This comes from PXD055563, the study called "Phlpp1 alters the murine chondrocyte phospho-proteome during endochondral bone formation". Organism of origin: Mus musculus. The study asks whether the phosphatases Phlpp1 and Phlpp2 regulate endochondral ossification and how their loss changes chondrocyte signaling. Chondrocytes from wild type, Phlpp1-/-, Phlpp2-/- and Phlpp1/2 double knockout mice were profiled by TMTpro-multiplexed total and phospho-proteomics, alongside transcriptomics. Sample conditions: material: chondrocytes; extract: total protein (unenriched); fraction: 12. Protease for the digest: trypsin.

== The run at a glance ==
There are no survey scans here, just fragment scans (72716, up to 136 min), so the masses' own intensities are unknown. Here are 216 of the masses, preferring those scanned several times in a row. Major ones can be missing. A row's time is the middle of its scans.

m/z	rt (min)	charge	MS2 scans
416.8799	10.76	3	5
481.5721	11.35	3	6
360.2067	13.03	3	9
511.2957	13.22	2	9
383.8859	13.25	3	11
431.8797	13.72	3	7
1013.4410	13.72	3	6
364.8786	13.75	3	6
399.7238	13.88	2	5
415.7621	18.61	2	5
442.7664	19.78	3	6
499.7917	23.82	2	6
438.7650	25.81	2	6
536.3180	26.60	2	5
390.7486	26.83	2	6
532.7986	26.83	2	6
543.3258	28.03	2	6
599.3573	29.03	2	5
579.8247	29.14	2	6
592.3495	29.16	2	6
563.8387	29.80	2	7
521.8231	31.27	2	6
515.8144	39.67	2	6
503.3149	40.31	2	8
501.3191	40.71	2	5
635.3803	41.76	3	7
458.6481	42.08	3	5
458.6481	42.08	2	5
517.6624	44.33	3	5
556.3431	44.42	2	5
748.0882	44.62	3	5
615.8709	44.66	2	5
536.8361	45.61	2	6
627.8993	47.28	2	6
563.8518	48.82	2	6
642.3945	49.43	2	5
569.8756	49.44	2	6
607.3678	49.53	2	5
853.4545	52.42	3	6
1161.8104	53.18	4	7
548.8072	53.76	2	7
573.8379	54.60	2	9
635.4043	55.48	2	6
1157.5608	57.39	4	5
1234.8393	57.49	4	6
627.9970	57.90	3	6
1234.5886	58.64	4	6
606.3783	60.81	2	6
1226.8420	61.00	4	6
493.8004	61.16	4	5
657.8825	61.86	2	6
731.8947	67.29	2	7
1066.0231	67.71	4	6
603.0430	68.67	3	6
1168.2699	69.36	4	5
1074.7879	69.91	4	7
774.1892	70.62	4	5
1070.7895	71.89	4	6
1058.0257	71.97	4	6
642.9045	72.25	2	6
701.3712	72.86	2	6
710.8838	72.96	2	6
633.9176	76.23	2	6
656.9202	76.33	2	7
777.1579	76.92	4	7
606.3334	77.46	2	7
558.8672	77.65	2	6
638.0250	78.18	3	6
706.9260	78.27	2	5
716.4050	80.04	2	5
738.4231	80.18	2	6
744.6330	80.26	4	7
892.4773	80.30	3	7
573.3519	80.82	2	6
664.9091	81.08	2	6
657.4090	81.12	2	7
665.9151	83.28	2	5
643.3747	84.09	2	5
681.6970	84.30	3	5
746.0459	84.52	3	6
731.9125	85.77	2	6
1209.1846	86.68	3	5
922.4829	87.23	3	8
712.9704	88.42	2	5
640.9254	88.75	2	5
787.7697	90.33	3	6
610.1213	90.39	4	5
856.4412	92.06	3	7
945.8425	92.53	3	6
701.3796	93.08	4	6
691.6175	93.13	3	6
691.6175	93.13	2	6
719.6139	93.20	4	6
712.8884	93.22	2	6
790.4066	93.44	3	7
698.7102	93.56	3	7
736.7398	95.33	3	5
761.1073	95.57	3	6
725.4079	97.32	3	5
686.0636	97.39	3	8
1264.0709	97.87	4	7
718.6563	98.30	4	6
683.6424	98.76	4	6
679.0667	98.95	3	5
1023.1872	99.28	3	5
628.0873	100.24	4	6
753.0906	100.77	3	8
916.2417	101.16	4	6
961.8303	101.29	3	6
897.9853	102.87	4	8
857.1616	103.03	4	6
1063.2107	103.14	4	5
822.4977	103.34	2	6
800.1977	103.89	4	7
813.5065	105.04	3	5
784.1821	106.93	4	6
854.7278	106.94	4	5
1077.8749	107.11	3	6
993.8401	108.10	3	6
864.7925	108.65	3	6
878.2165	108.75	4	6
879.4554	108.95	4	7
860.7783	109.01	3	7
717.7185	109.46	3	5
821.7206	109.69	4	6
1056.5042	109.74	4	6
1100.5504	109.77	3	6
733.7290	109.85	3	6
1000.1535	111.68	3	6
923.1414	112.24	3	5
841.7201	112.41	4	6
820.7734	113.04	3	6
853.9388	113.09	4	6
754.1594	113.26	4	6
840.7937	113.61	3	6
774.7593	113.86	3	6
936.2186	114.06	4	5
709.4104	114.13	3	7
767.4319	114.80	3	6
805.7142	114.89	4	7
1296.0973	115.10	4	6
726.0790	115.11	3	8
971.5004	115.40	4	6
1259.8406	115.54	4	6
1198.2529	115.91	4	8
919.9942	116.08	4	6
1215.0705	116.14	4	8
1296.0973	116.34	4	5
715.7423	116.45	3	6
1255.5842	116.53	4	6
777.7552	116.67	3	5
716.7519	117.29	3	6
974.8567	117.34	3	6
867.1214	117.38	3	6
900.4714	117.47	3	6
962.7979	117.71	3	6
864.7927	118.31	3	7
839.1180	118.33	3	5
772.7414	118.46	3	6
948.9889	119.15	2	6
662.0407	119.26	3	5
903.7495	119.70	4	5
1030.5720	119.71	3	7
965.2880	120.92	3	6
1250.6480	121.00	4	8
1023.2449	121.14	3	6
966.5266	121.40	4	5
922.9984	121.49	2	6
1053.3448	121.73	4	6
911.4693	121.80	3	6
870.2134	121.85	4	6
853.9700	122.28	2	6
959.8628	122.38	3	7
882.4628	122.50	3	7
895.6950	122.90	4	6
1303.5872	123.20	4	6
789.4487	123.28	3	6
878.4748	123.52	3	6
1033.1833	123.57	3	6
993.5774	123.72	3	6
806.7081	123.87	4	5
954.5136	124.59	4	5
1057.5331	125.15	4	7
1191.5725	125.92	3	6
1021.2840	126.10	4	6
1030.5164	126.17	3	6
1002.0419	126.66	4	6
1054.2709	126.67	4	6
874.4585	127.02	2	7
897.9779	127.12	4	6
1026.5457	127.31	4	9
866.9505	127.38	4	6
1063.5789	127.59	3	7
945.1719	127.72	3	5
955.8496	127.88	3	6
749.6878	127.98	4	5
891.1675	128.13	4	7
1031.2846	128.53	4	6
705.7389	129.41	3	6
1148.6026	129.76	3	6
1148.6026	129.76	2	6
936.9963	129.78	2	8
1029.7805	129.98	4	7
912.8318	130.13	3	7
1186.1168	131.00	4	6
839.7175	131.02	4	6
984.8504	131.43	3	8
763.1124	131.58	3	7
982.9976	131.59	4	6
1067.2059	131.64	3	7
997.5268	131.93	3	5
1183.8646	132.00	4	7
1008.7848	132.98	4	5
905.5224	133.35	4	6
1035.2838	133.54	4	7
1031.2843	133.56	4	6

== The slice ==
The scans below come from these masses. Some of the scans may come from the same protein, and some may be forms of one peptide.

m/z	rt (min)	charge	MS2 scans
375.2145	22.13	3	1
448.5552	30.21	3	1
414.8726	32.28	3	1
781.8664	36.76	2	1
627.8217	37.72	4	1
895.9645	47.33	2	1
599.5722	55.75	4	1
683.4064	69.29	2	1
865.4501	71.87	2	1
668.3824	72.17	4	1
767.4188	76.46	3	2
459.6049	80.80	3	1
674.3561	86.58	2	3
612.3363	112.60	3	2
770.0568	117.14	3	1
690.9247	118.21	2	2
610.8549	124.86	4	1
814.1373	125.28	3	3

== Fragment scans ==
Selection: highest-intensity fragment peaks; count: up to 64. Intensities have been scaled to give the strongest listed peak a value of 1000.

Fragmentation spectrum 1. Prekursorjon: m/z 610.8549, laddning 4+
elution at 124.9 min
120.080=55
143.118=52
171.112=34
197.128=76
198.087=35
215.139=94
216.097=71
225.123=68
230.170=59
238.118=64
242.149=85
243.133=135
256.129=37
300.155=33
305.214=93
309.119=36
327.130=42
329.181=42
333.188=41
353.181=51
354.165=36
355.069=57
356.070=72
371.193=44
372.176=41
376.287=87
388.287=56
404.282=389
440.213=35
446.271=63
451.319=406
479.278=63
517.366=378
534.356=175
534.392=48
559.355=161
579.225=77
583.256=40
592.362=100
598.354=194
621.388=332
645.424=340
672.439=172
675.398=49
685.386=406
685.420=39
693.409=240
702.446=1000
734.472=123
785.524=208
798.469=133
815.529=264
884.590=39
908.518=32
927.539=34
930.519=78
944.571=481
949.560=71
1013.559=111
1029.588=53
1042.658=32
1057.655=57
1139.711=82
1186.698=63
Match: (tmtpro)-VLQGLEIELQSQLSM(ox)K(tmtpro) (very strong, 99%)
Ions assigned: internal GL-CO = 143.118, internal GL = 171.112, internal QS-H2O = 198.087, internal LE-CO = 215.139, internal QS = 216.097, internal LE-H2O = 225.123, internal LQ = 242.149, internal LE = 243.133, internal GLE = 300.155, cleaved tag = 305.214, internal LQS = 329.181, internal ELQ-H2O = 353.181, internal EIE-H2O = 354.165, internal ELQ = 371.193, internal EIE = 372.176, a1 = 376.287, b1 = 404.282, y1 = 451.319, b2 = 517.366, y2-CH4SO = 534.356, y2 = 598.354, y3-CH4SO = 621.388, b3 = 645.424, y3 = 685.386, b4-NH3 = 685.420, b4 = 702.446, y4-CH4SO = 734.472, y4 = 798.469, b5 = 815.529, y5-H2O = 908.518, b6-NH3 = 927.539, b6 = 944.571, y6-CH4SO = 949.560, y6 = 1013.559, b7 = 1057.655, b8 = 1186.698

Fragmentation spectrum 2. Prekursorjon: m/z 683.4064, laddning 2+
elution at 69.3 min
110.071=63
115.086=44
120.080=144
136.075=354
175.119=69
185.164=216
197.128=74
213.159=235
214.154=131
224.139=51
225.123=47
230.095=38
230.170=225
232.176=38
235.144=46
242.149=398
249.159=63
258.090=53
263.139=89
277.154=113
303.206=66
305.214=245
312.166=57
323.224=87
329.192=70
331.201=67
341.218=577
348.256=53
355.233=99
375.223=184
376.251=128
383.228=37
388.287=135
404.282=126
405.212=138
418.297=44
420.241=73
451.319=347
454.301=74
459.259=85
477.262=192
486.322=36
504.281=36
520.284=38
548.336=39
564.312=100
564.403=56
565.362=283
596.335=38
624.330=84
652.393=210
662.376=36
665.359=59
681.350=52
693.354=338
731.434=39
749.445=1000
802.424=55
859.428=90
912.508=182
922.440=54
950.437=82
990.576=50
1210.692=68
Match: VLQLYPSNK(tmtpro) (very strong, 99%)
Ions assigned: imm. Y = 136.075, a2 = 185.164, b2 = 213.159, internal LQ-CO = 214.154, internal LQ = 242.149, internal LY-CO = 249.159, internal LY = 277.154, cleaved tag = 305.214, b3 = 341.218, internal LQL = 355.233, y4^2 = 375.223, internal QLY = 405.212, y1 = 451.319, b4 = 454.301, y2-NH3 = 548.336, y2 = 565.362, y3 = 652.393, y4-H2O = 731.434, y4 = 749.445, y5 = 912.508

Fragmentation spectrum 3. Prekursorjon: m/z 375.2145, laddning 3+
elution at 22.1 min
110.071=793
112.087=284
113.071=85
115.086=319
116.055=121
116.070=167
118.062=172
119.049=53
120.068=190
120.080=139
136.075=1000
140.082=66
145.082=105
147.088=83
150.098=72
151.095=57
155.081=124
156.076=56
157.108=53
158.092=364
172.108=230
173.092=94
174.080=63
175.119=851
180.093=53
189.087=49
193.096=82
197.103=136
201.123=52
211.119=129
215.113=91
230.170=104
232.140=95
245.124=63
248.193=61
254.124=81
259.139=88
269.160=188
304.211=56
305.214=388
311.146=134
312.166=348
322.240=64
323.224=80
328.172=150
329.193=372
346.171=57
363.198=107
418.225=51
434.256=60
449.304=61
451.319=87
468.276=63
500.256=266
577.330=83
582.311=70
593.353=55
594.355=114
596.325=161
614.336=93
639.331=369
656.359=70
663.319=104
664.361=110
Match: (tmtpro)-YGGGRPGR (very strong, 99%)
Ions assigned: imm. R-NH3 = 112.087, imm. Y = 136.075, y1-H2O = 157.108, y1-NH3 = 158.092, y1 = 175.119, y2-NH3 = 215.113, y2 = 232.140, cleaved tag = 305.214, y3-NH3 = 312.166, internal GGGR = 328.172, y3 = 329.193, b1 = 468.276, y7 = 656.359

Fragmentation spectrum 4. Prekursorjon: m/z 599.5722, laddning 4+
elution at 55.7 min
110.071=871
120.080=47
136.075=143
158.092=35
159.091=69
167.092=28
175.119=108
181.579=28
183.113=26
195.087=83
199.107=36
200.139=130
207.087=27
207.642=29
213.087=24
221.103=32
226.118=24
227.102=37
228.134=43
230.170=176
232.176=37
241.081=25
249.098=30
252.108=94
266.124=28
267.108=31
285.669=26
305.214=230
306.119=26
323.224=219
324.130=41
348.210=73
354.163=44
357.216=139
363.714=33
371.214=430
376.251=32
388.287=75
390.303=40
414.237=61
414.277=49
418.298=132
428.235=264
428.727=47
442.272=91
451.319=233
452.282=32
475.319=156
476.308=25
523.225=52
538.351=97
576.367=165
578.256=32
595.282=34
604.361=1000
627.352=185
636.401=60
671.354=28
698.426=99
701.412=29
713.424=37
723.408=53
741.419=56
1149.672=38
Match: unassigned

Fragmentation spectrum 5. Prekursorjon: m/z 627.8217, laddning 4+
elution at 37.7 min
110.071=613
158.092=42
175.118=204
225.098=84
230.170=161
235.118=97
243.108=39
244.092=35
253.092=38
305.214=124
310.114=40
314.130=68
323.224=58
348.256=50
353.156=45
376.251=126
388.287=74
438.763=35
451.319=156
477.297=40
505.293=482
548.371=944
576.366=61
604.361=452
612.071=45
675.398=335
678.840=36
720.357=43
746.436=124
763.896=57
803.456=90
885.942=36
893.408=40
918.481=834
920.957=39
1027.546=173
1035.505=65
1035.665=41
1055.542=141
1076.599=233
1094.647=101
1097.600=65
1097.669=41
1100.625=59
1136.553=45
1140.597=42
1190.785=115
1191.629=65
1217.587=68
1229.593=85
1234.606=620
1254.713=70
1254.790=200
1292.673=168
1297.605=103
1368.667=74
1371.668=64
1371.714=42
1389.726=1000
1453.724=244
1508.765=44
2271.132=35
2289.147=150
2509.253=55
Match: (tmtpro)-AEVAAGDHPTDAEM(ox)K(tmtpro)GER (very strong, 99%)
Ions assigned: imm. H = 110.071, y1-NH3 = 158.092, y1 = 175.118, internal DH-CO = 225.098, internal HP = 235.118, internal AGD = 244.092, internal DH = 253.092, cleaved tag = 305.214, internal GDH = 310.114, a1 = 348.256, b1 = 376.251, a2 = 477.297, b2 = 505.293, a3 = 576.366, b3 = 604.361, b4 = 675.398, y9^2 = 678.840, b12^2 = 720.357, b5 = 746.436, b6 = 803.456, b7 = 918.481, a8 = 1027.546, b8 = 1055.542, y7-CH4SO = 1076.599, y7 = 1140.597, y8-CH4SO = 1191.629, y9-CH4SO = 1292.673, b11 = 1368.667, y10-CH4SO = 1389.726, y10 = 1453.724

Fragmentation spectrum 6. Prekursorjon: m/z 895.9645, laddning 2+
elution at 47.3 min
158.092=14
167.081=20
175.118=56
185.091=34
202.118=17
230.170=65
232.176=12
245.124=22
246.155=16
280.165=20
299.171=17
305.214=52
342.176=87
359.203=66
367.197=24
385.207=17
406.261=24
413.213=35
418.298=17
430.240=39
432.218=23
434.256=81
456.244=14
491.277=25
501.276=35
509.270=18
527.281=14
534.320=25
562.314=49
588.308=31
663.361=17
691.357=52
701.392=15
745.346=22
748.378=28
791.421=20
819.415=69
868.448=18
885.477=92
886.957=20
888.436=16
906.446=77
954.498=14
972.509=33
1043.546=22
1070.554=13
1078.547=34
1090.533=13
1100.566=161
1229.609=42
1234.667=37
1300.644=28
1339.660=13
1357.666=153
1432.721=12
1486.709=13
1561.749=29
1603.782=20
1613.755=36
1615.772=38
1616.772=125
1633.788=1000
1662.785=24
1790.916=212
Match: (tmtpro)-EGAEGASPSLSAAPSR (very strong, 99%)
Ions assigned: y1-NH3 = 158.092, internal SP-H2O = 167.081, y1 = 175.118, internal SP = 185.091, y2-NH3 = 245.124, cleaved tag = 305.214, y3-NH3 = 342.176, y3 = 359.203, internal SPSL = 385.207, a1 = 406.261, y4-NH3 = 413.213, y4 = 430.240, b1 = 434.256, internal PSLSA = 456.244, b2 = 491.277, y5 = 501.276, internal PSLSAA = 527.281, a3 = 534.320, b3 = 562.314, y6 = 588.308, a4 = 663.361, b4 = 691.357, y7 = 701.392, b5 = 748.378, a6 = 791.421, b6 = 819.415, y9-NH3 = 868.448, y9 = 885.477, p-H2O^2 = 886.957, b7-H2O = 888.436, b7 = 906.446, y10-H2O = 954.498, y10 = 972.509, y11 = 1043.546, b9 = 1090.533, y12 = 1100.566, y13 = 1229.609, y14 = 1300.644, y15-H2O = 1339.660, y15 = 1357.666, b13 = 1432.721, p = 1790.916

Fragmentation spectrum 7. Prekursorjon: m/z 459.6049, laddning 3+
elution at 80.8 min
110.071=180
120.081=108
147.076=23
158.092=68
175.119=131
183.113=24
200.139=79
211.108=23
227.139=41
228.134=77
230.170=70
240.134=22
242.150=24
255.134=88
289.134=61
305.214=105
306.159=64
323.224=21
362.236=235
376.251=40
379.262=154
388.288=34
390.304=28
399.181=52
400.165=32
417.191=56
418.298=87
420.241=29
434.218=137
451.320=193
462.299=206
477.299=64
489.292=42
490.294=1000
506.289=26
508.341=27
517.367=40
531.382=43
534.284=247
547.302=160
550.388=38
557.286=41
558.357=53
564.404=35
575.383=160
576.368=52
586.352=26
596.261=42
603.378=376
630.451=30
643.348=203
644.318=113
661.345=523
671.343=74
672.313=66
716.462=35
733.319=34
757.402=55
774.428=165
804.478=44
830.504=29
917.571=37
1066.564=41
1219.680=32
Match: (tmtpro)-GQILNIQMR (very strong, 99%)
Ions assigned: y1-NH3 = 158.092, y1 = 175.119, internal LN-CO = 200.139, internal LN = 228.134, internal QI = 242.150, y2-NH3 = 289.134, cleaved tag = 305.214, y2 = 306.159, b1 = 362.236, y3-NH3 = 417.191, y3 = 434.218, a2 = 462.299, b2 = 490.294, y4 = 547.302, a3 = 575.383, b3-NH3 = 586.352, b3 = 603.378, y5-NH3 = 644.318, y5 = 661.345, b4 = 716.462, y6-NH3 = 757.402, y6 = 774.428, b5 = 830.504

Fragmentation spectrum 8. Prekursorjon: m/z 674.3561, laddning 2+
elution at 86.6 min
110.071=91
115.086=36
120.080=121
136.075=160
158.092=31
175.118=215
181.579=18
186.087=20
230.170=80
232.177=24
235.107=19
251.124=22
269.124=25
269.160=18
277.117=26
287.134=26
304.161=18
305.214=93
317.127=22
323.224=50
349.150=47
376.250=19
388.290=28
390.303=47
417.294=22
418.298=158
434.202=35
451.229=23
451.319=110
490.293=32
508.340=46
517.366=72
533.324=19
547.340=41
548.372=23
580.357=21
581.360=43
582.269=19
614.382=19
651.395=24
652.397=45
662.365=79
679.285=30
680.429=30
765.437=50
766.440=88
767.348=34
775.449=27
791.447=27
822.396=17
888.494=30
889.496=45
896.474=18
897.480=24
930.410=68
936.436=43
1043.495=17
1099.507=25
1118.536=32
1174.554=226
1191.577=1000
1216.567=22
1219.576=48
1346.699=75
Match: (tmtpro)-LYANMFER (very strong, 99%)
Ions assigned: imm. F = 120.080, imm. Y = 136.075, y1-NH3 = 158.092, y1 = 175.118, y2-NH3 = 287.134, y2 = 304.161, cleaved tag = 305.214, internal ANM = 317.127, internal YAN = 349.150, a1 = 390.303, b1 = 418.298, y3-NH3 = 434.202, y3 = 451.229, b2 = 581.360, y4 = 582.269, b3 = 652.397, y5-NH3 = 679.285, b4 = 766.440, y6 = 767.348, b5 = 897.480, y7 = 930.410

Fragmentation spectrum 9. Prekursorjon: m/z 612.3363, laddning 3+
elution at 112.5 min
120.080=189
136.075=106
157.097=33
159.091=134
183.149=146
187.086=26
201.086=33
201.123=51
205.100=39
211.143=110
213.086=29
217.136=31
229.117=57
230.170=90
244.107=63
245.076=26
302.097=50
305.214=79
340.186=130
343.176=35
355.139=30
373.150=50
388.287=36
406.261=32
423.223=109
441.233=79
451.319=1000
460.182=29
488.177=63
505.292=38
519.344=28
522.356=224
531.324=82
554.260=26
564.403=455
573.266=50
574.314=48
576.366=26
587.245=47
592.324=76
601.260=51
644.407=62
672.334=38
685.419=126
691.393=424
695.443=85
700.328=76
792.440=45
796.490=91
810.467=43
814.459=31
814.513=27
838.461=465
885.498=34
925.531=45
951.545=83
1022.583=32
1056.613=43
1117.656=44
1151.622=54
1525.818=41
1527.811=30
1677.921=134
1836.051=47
Match: LDEGWVPLETMIK(tmtpro) (very strong, 99%)
Ions assigned: imm. W = 159.091, a2 = 201.123, b2 = 229.117, internal DEG = 302.097, cleaved tag = 305.214, internal PLE = 340.186, internal GWV = 343.176, internal EGW-H2O = 355.139, internal EGW = 373.150, internal PLET = 441.233, y1 = 451.319, internal DEGW = 488.177, y2 = 564.403, a5 = 573.266, b5 = 601.260, a6 = 672.334, y3 = 695.443, b6 = 700.328, y4 = 796.490, y5 = 925.531, y7-H2O = 1117.656

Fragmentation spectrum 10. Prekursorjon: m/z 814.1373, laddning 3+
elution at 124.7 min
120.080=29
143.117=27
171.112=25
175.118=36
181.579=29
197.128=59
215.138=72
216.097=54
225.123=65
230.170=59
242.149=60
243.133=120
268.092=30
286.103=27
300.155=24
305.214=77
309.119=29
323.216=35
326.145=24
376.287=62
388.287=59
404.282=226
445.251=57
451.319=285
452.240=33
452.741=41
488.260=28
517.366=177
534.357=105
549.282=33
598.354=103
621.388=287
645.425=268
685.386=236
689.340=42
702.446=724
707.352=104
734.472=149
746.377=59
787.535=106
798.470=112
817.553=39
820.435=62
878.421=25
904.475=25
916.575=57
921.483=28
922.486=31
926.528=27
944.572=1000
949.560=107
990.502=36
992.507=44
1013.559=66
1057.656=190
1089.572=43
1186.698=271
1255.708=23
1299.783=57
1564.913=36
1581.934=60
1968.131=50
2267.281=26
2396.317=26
The same neutral mass as scan 1, in a different charge state and at about the same time. The peaks in common include scan 1's b6, b7, b8, y1, y2, y3, y4 and y6.
Match: (tmtpro)-VLQGLEIELQSQLSM(ox)K(tmtpro) (very strong, 99%)
Ions assigned: internal GL-CO = 143.117, internal GL = 171.112, internal LE-CO = 215.138, internal QS = 216.097, internal LE-H2O = 225.123, internal LQ = 242.149, internal LE = 243.133, internal GLE = 300.155, cleaved tag = 305.214, a1 = 376.287, b1 = 404.282, y1 = 451.319, b2 = 517.366, y2-CH4SO = 534.357, y2 = 598.354, y3-CH4SO = 621.388, b3 = 645.425, y3 = 685.386, b4 = 702.446, y4-CH4SO = 734.472, y4 = 798.470, a6 = 916.575, y5 = 926.528, b6 = 944.572, y6-CH4SO = 949.560, y6 = 1013.559, b7 = 1057.656, b8 = 1186.698, b9 = 1299.783

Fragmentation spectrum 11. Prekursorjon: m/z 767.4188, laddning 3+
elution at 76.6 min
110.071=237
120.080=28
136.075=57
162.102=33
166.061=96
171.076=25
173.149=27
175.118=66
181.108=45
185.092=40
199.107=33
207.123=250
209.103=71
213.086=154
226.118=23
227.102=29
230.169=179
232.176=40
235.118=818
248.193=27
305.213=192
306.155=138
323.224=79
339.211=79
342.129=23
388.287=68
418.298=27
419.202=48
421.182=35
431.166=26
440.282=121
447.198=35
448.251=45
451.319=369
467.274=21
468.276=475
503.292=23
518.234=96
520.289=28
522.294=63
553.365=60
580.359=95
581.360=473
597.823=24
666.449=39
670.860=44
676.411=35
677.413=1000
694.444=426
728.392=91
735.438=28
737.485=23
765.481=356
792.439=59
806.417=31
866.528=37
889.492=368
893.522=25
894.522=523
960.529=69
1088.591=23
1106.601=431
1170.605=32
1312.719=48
Match: (tmtpro)-YILAEPDPHAPDPEK(tmtpro) (very strong, 99%)
Ions assigned: imm. H = 110.071, imm. Y = 136.075, internal HA-CO = 181.108, internal PD-CO = 185.092, internal EP-CO = 199.107, internal PH-CO = 207.123, internal HA = 209.103, internal PD = 213.086, internal EP = 227.102, internal PH = 235.118, cleaved tag = 305.213, internal PHA = 306.155, y3^2 = 339.211, internal EPD = 342.129, internal DPHA = 421.182, a1 = 440.282, internal PDPH = 447.198, y1 = 451.319, b1 = 468.276, internal PDPHA = 518.234, a2 = 553.365, y2 = 580.359, b2 = 581.360, y8^2 = 597.823, a3 = 666.449, b9^2 = 670.860, y3 = 677.413, b3 = 694.444, a4 = 737.485, b4 = 765.481, y4 = 792.439, a5 = 866.528, y5 = 889.492, b5 = 894.522, y6 = 960.529, b7-H2O = 1088.591, b7 = 1106.601

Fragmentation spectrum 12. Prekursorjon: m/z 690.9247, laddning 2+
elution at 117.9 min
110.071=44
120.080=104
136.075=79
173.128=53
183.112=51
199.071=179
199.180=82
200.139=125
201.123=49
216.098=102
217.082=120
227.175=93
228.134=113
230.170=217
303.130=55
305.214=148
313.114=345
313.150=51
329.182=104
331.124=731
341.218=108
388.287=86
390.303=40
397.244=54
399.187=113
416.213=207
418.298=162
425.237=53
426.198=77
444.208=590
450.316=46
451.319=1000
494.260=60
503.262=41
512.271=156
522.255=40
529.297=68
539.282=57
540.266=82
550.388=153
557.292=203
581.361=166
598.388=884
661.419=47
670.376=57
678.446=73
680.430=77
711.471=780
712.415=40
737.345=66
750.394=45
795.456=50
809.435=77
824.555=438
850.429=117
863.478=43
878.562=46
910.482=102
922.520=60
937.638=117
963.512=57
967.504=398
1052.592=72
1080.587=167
Match: DTNLLILFK(tmtpro) (very strong, 99%)
Ions assigned: imm. F = 120.080, b2-H2O = 199.071, internal LL-CO = 199.180, internal NL-CO = 200.139, internal TN = 216.098, b2 = 217.082, internal LL = 227.175, internal NL = 228.134, a3 = 303.130, cleaved tag = 305.214, b3-H2O = 313.114, internal TNL = 329.182, b3 = 331.124, internal NLL = 341.218, a4 = 416.213, b4-H2O = 426.198, b4 = 444.208, y1 = 451.319, a5 = 529.297, b5-H2O = 539.282, b5-NH3 = 540.266, b5 = 557.292, y2-NH3 = 581.361, y2 = 598.388, b6 = 670.376, y3 = 711.471, y4 = 824.555, y5 = 937.638

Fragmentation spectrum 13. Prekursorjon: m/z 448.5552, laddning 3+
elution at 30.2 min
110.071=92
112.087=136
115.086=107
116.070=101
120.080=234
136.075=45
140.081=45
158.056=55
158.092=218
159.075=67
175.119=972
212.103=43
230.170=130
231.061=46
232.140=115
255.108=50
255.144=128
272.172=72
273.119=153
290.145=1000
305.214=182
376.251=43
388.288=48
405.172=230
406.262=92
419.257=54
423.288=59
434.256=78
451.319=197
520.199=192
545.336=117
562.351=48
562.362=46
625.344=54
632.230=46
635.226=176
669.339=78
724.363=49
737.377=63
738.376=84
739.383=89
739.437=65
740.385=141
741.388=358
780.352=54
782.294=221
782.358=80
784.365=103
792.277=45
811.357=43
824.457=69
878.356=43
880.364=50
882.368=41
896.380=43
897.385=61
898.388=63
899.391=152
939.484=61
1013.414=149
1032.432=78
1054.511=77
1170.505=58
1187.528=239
Match: (tmtpro)-TRFDDDDR (very strong, 99%)
Ions assigned: imm. R-NH3 = 112.087, imm. F = 120.080, y1-NH3 = 158.092, y1 = 175.119, internal DD = 231.061, y2-NH3 = 273.119, y2 = 290.145, cleaved tag = 305.214, y3 = 405.172, b1 = 406.262, y4 = 520.199, b2-NH3 = 545.336, b2 = 562.362, y5 = 635.226, y6 = 782.294, b4 = 824.457, b5 = 939.484, b6 = 1054.511

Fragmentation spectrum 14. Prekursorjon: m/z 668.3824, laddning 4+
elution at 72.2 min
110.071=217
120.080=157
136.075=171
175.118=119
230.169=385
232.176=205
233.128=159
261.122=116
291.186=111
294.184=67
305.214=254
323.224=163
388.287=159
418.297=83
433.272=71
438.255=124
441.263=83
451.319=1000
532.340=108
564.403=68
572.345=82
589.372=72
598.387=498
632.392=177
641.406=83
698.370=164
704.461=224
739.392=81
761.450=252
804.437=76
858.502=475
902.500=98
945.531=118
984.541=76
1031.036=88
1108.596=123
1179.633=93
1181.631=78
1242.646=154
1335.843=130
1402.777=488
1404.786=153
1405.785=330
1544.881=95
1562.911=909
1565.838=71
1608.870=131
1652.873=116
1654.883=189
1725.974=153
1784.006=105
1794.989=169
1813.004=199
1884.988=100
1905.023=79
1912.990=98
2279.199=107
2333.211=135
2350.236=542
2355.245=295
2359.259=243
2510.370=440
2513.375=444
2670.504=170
Match: (tmtpro)-QRPSEIK(tmtpro)DYSPYFK(tmtpro) (very strong, 99%)
Ions assigned: imm. F = 120.080, imm. Y = 136.075, y2-NH3^2 = 291.186, cleaved tag = 305.214, b1 = 433.272, y1 = 451.319, b2-NH3 = 572.345, b2 = 589.372, y2 = 598.387, y3 = 761.450, y4 = 858.502, b5 = 902.500, y5 = 945.531, y6 = 1108.596, b8 = 1562.911, b9 = 1725.974, b10-H2O = 1794.989, b10 = 1813.004, p = 2670.504

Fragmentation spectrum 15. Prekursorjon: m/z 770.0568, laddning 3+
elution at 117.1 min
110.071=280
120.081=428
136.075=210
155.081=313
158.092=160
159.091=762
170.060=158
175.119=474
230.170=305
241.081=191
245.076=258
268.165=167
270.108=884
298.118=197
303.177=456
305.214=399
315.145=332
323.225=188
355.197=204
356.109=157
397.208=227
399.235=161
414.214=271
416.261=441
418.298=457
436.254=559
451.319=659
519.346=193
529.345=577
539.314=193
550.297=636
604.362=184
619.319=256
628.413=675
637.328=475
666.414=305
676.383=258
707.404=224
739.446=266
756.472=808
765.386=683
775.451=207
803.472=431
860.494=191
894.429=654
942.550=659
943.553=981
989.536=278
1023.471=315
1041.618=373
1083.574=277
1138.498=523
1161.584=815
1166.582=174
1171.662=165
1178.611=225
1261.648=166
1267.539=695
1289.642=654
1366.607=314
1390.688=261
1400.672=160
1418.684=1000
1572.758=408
Match: (tmtpro)-MNSQEEDEVWQVIIGAR (very strong, 99%)
Ions assigned: y1-NH3 = 158.092, imm. W = 159.091, y1 = 175.119, internal ED = 245.076, y3 = 303.177, cleaved tag = 305.214, internal WQ = 315.145, y4-NH3 = 399.235, internal VWQ = 414.214, y4 = 416.261, b1 = 436.254, y5 = 529.345, b2 = 550.297, b3-H2O = 619.319, y6 = 628.413, b3 = 637.328, y7-NH3 = 739.446, y7 = 756.472, b4 = 765.386, b5 = 894.429, y8 = 942.550, b6 = 1023.471, y9 = 1041.618, b7 = 1138.498, b8 = 1267.539, b9 = 1366.607

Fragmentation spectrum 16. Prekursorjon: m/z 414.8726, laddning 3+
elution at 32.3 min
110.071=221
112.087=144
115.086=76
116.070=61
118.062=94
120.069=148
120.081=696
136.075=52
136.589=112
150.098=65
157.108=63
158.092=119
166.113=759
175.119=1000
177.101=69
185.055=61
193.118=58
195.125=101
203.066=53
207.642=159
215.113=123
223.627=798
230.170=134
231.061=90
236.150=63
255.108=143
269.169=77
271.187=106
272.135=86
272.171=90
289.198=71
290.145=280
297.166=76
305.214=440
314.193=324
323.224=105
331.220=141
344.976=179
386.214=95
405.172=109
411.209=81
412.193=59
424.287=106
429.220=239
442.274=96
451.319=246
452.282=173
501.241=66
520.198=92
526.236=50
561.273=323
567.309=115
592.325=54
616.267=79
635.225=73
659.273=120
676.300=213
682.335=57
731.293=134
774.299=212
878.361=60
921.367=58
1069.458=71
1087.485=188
Match: (tmtpro)-FDDDDRR (very strong, 99%)
Ions assigned: imm. R-NH3 = 112.087, imm. F = 120.081, y1-H2O = 157.108, y1-NH3 = 158.092, y2^2 = 166.113, y1 = 175.119, internal DD-CO = 203.066, y3-NH3^2 = 215.113, y3^2 = 223.627, internal DD = 231.061, y4-H2O^2 = 272.135, cleaved tag = 305.214, y2-NH3 = 314.193, y2 = 331.220, a1 = 424.287, y3-NH3 = 429.220, b1 = 452.282, b6-NH3^2 = 526.236, y4 = 561.273, b2 = 567.309, y5-NH3 = 659.273, y5 = 676.300, b3 = 682.335, y6-NH3 = 774.299

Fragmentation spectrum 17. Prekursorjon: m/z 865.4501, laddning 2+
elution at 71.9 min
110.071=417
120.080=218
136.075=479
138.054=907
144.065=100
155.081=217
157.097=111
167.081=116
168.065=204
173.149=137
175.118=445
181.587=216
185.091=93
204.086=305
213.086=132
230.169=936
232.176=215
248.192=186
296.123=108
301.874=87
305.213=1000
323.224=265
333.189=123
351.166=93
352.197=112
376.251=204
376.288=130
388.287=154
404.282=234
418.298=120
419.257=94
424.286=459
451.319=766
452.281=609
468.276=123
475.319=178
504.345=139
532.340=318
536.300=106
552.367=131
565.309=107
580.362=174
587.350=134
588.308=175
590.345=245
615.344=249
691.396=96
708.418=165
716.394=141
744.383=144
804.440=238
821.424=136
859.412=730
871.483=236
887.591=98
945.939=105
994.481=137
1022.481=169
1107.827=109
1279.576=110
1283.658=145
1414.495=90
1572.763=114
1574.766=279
Match: (tmtpro)-FYEDYQEK(tmtpro) (very strong, 99%)
Ions assigned: imm. F = 120.080, imm. Y = 136.075, cleaved tag = 305.213, a1 = 424.286, y1 = 451.319, b1 = 452.281, y2 = 580.362, a2 = 587.350, b2 = 615.344, y3-NH3 = 691.396, y3 = 708.418, a3 = 716.394, b3 = 744.383, b4 = 859.412, y4 = 871.483, a5 = 994.481, b5 = 1022.481, b7 = 1279.576

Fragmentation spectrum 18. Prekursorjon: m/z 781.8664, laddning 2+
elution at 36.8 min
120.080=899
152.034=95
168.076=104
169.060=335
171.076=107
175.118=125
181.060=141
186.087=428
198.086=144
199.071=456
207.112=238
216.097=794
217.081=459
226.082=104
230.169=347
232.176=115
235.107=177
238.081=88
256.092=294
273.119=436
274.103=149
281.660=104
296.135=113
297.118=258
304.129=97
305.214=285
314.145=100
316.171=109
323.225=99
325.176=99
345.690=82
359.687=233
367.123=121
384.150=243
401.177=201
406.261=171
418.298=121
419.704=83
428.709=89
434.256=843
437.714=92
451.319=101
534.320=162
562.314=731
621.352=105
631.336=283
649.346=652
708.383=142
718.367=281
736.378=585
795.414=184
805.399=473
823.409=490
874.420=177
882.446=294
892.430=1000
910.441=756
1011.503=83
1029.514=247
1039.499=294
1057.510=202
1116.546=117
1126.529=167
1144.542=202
Match: (tmtpro)-EQSSSSFSQGQS (very strong, 99%)
Ions assigned: imm. F = 120.080, internal QG = 186.087, internal SF-CO = 207.112, y2-H2O = 216.097, y2-NH3 = 217.081, internal SF = 235.107, y3-H2O = 273.119, y3-NH3 = 274.103, cleaved tag = 305.214, internal QGQ = 314.145, y4-H2O = 401.177, a1 = 406.261, b1 = 434.256, a2 = 534.320, b2 = 562.314, a3 = 621.352, b3-H2O = 631.336, b3 = 649.346, a4 = 708.383, b4-H2O = 718.367, b4 = 736.378, a5 = 795.414, b5-H2O = 805.399, b5 = 823.409, a6 = 882.446, b6-H2O = 892.430, b6 = 910.441, a7 = 1029.514, b7-H2O = 1039.499, b7 = 1057.510, a8 = 1116.546, b8-H2O = 1126.529, b8 = 1144.542

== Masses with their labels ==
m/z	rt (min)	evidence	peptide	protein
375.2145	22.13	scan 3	(tmtpro)-YGGGRPGR	Rps9
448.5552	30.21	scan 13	(tmtpro)-TRFDDDDR	Ssb
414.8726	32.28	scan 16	(tmtpro)-FDDDDRR	Ssb
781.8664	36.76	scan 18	(tmtpro)-EQSSSSFSQGQS	KRT16 of Homo sapiens (or a close relative), a contaminant
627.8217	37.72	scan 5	(tmtpro)-AEVAAGDHPTDAEM(ox)K(tmtpro)GER	Fkbp4
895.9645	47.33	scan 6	(tmtpro)-EGAEGASPSLSAAPSR	Afg2a
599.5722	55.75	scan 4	unknown	-
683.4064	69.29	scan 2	VLQLYPSNK(tmtpro)	Fkbp4
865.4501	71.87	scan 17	(tmtpro)-FYEDYQEK(tmtpro)	Afg2a
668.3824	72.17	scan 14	(tmtpro)-QRPSEIK(tmtpro)DYSPYFK(tmtpro)	KRT16 of Homo sapiens (or a close relative), a contaminant
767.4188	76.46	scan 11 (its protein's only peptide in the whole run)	(tmtpro)-YILAEPDPHAPDPEK(tmtpro)	Ash2l (rests on one peptide)
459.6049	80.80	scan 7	(tmtpro)-GQILNIQMR	Ssb
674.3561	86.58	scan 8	(tmtpro)-LYANMFER	Fkbp4
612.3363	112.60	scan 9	LDEGWVPLETMIK(tmtpro)	Ssb
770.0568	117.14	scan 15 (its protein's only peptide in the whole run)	(tmtpro)-MNSQEEDEVWQVIIGAR	Diablo (rests on one peptide)
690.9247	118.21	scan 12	DTNLLILFK(tmtpro)	Ssb
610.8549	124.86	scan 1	(tmtpro)-VLQGLEIELQSQLSM(ox)K(tmtpro)	KRT16 of Homo sapiens (or a close relative), a contaminant
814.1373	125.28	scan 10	(tmtpro)-VLQGLEIELQSQLSM(ox)K(tmtpro)	KRT16 of Homo sapiens (or a close relative), a contaminant

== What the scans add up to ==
- Scans 1, 10, 14 and 18: 3 peptides of Keratin, type I cytoskeletal 16 (KRT16, P08779, Homo sapiens), a common contaminant. These scans cover residues 156-169, 339-354 and 461-472 of its 473 residues.
- Scans 2, 5 and 8: 3 peptides of Peptidyl-prolyl cis-trans isomerase FKBP4 (Fkbp4, P30416). These scans cover residues 379-387, 410-417 and 427-444 of its 458 residues.
- Scans 6 and 17: 2 peptides of ATPase family gene 2 protein homolog A (Afg2a, Q3UMC0). These scans cover residues 12-27 and 880-887 of its 893 residues.
- Scans 7, 9, 12, 13 and 16: 5 peptides of Lupus La protein homolog (Ssb, P32067). These scans cover residues 42-54, 135-143, 177-185 and 377-385 of its 415 residues.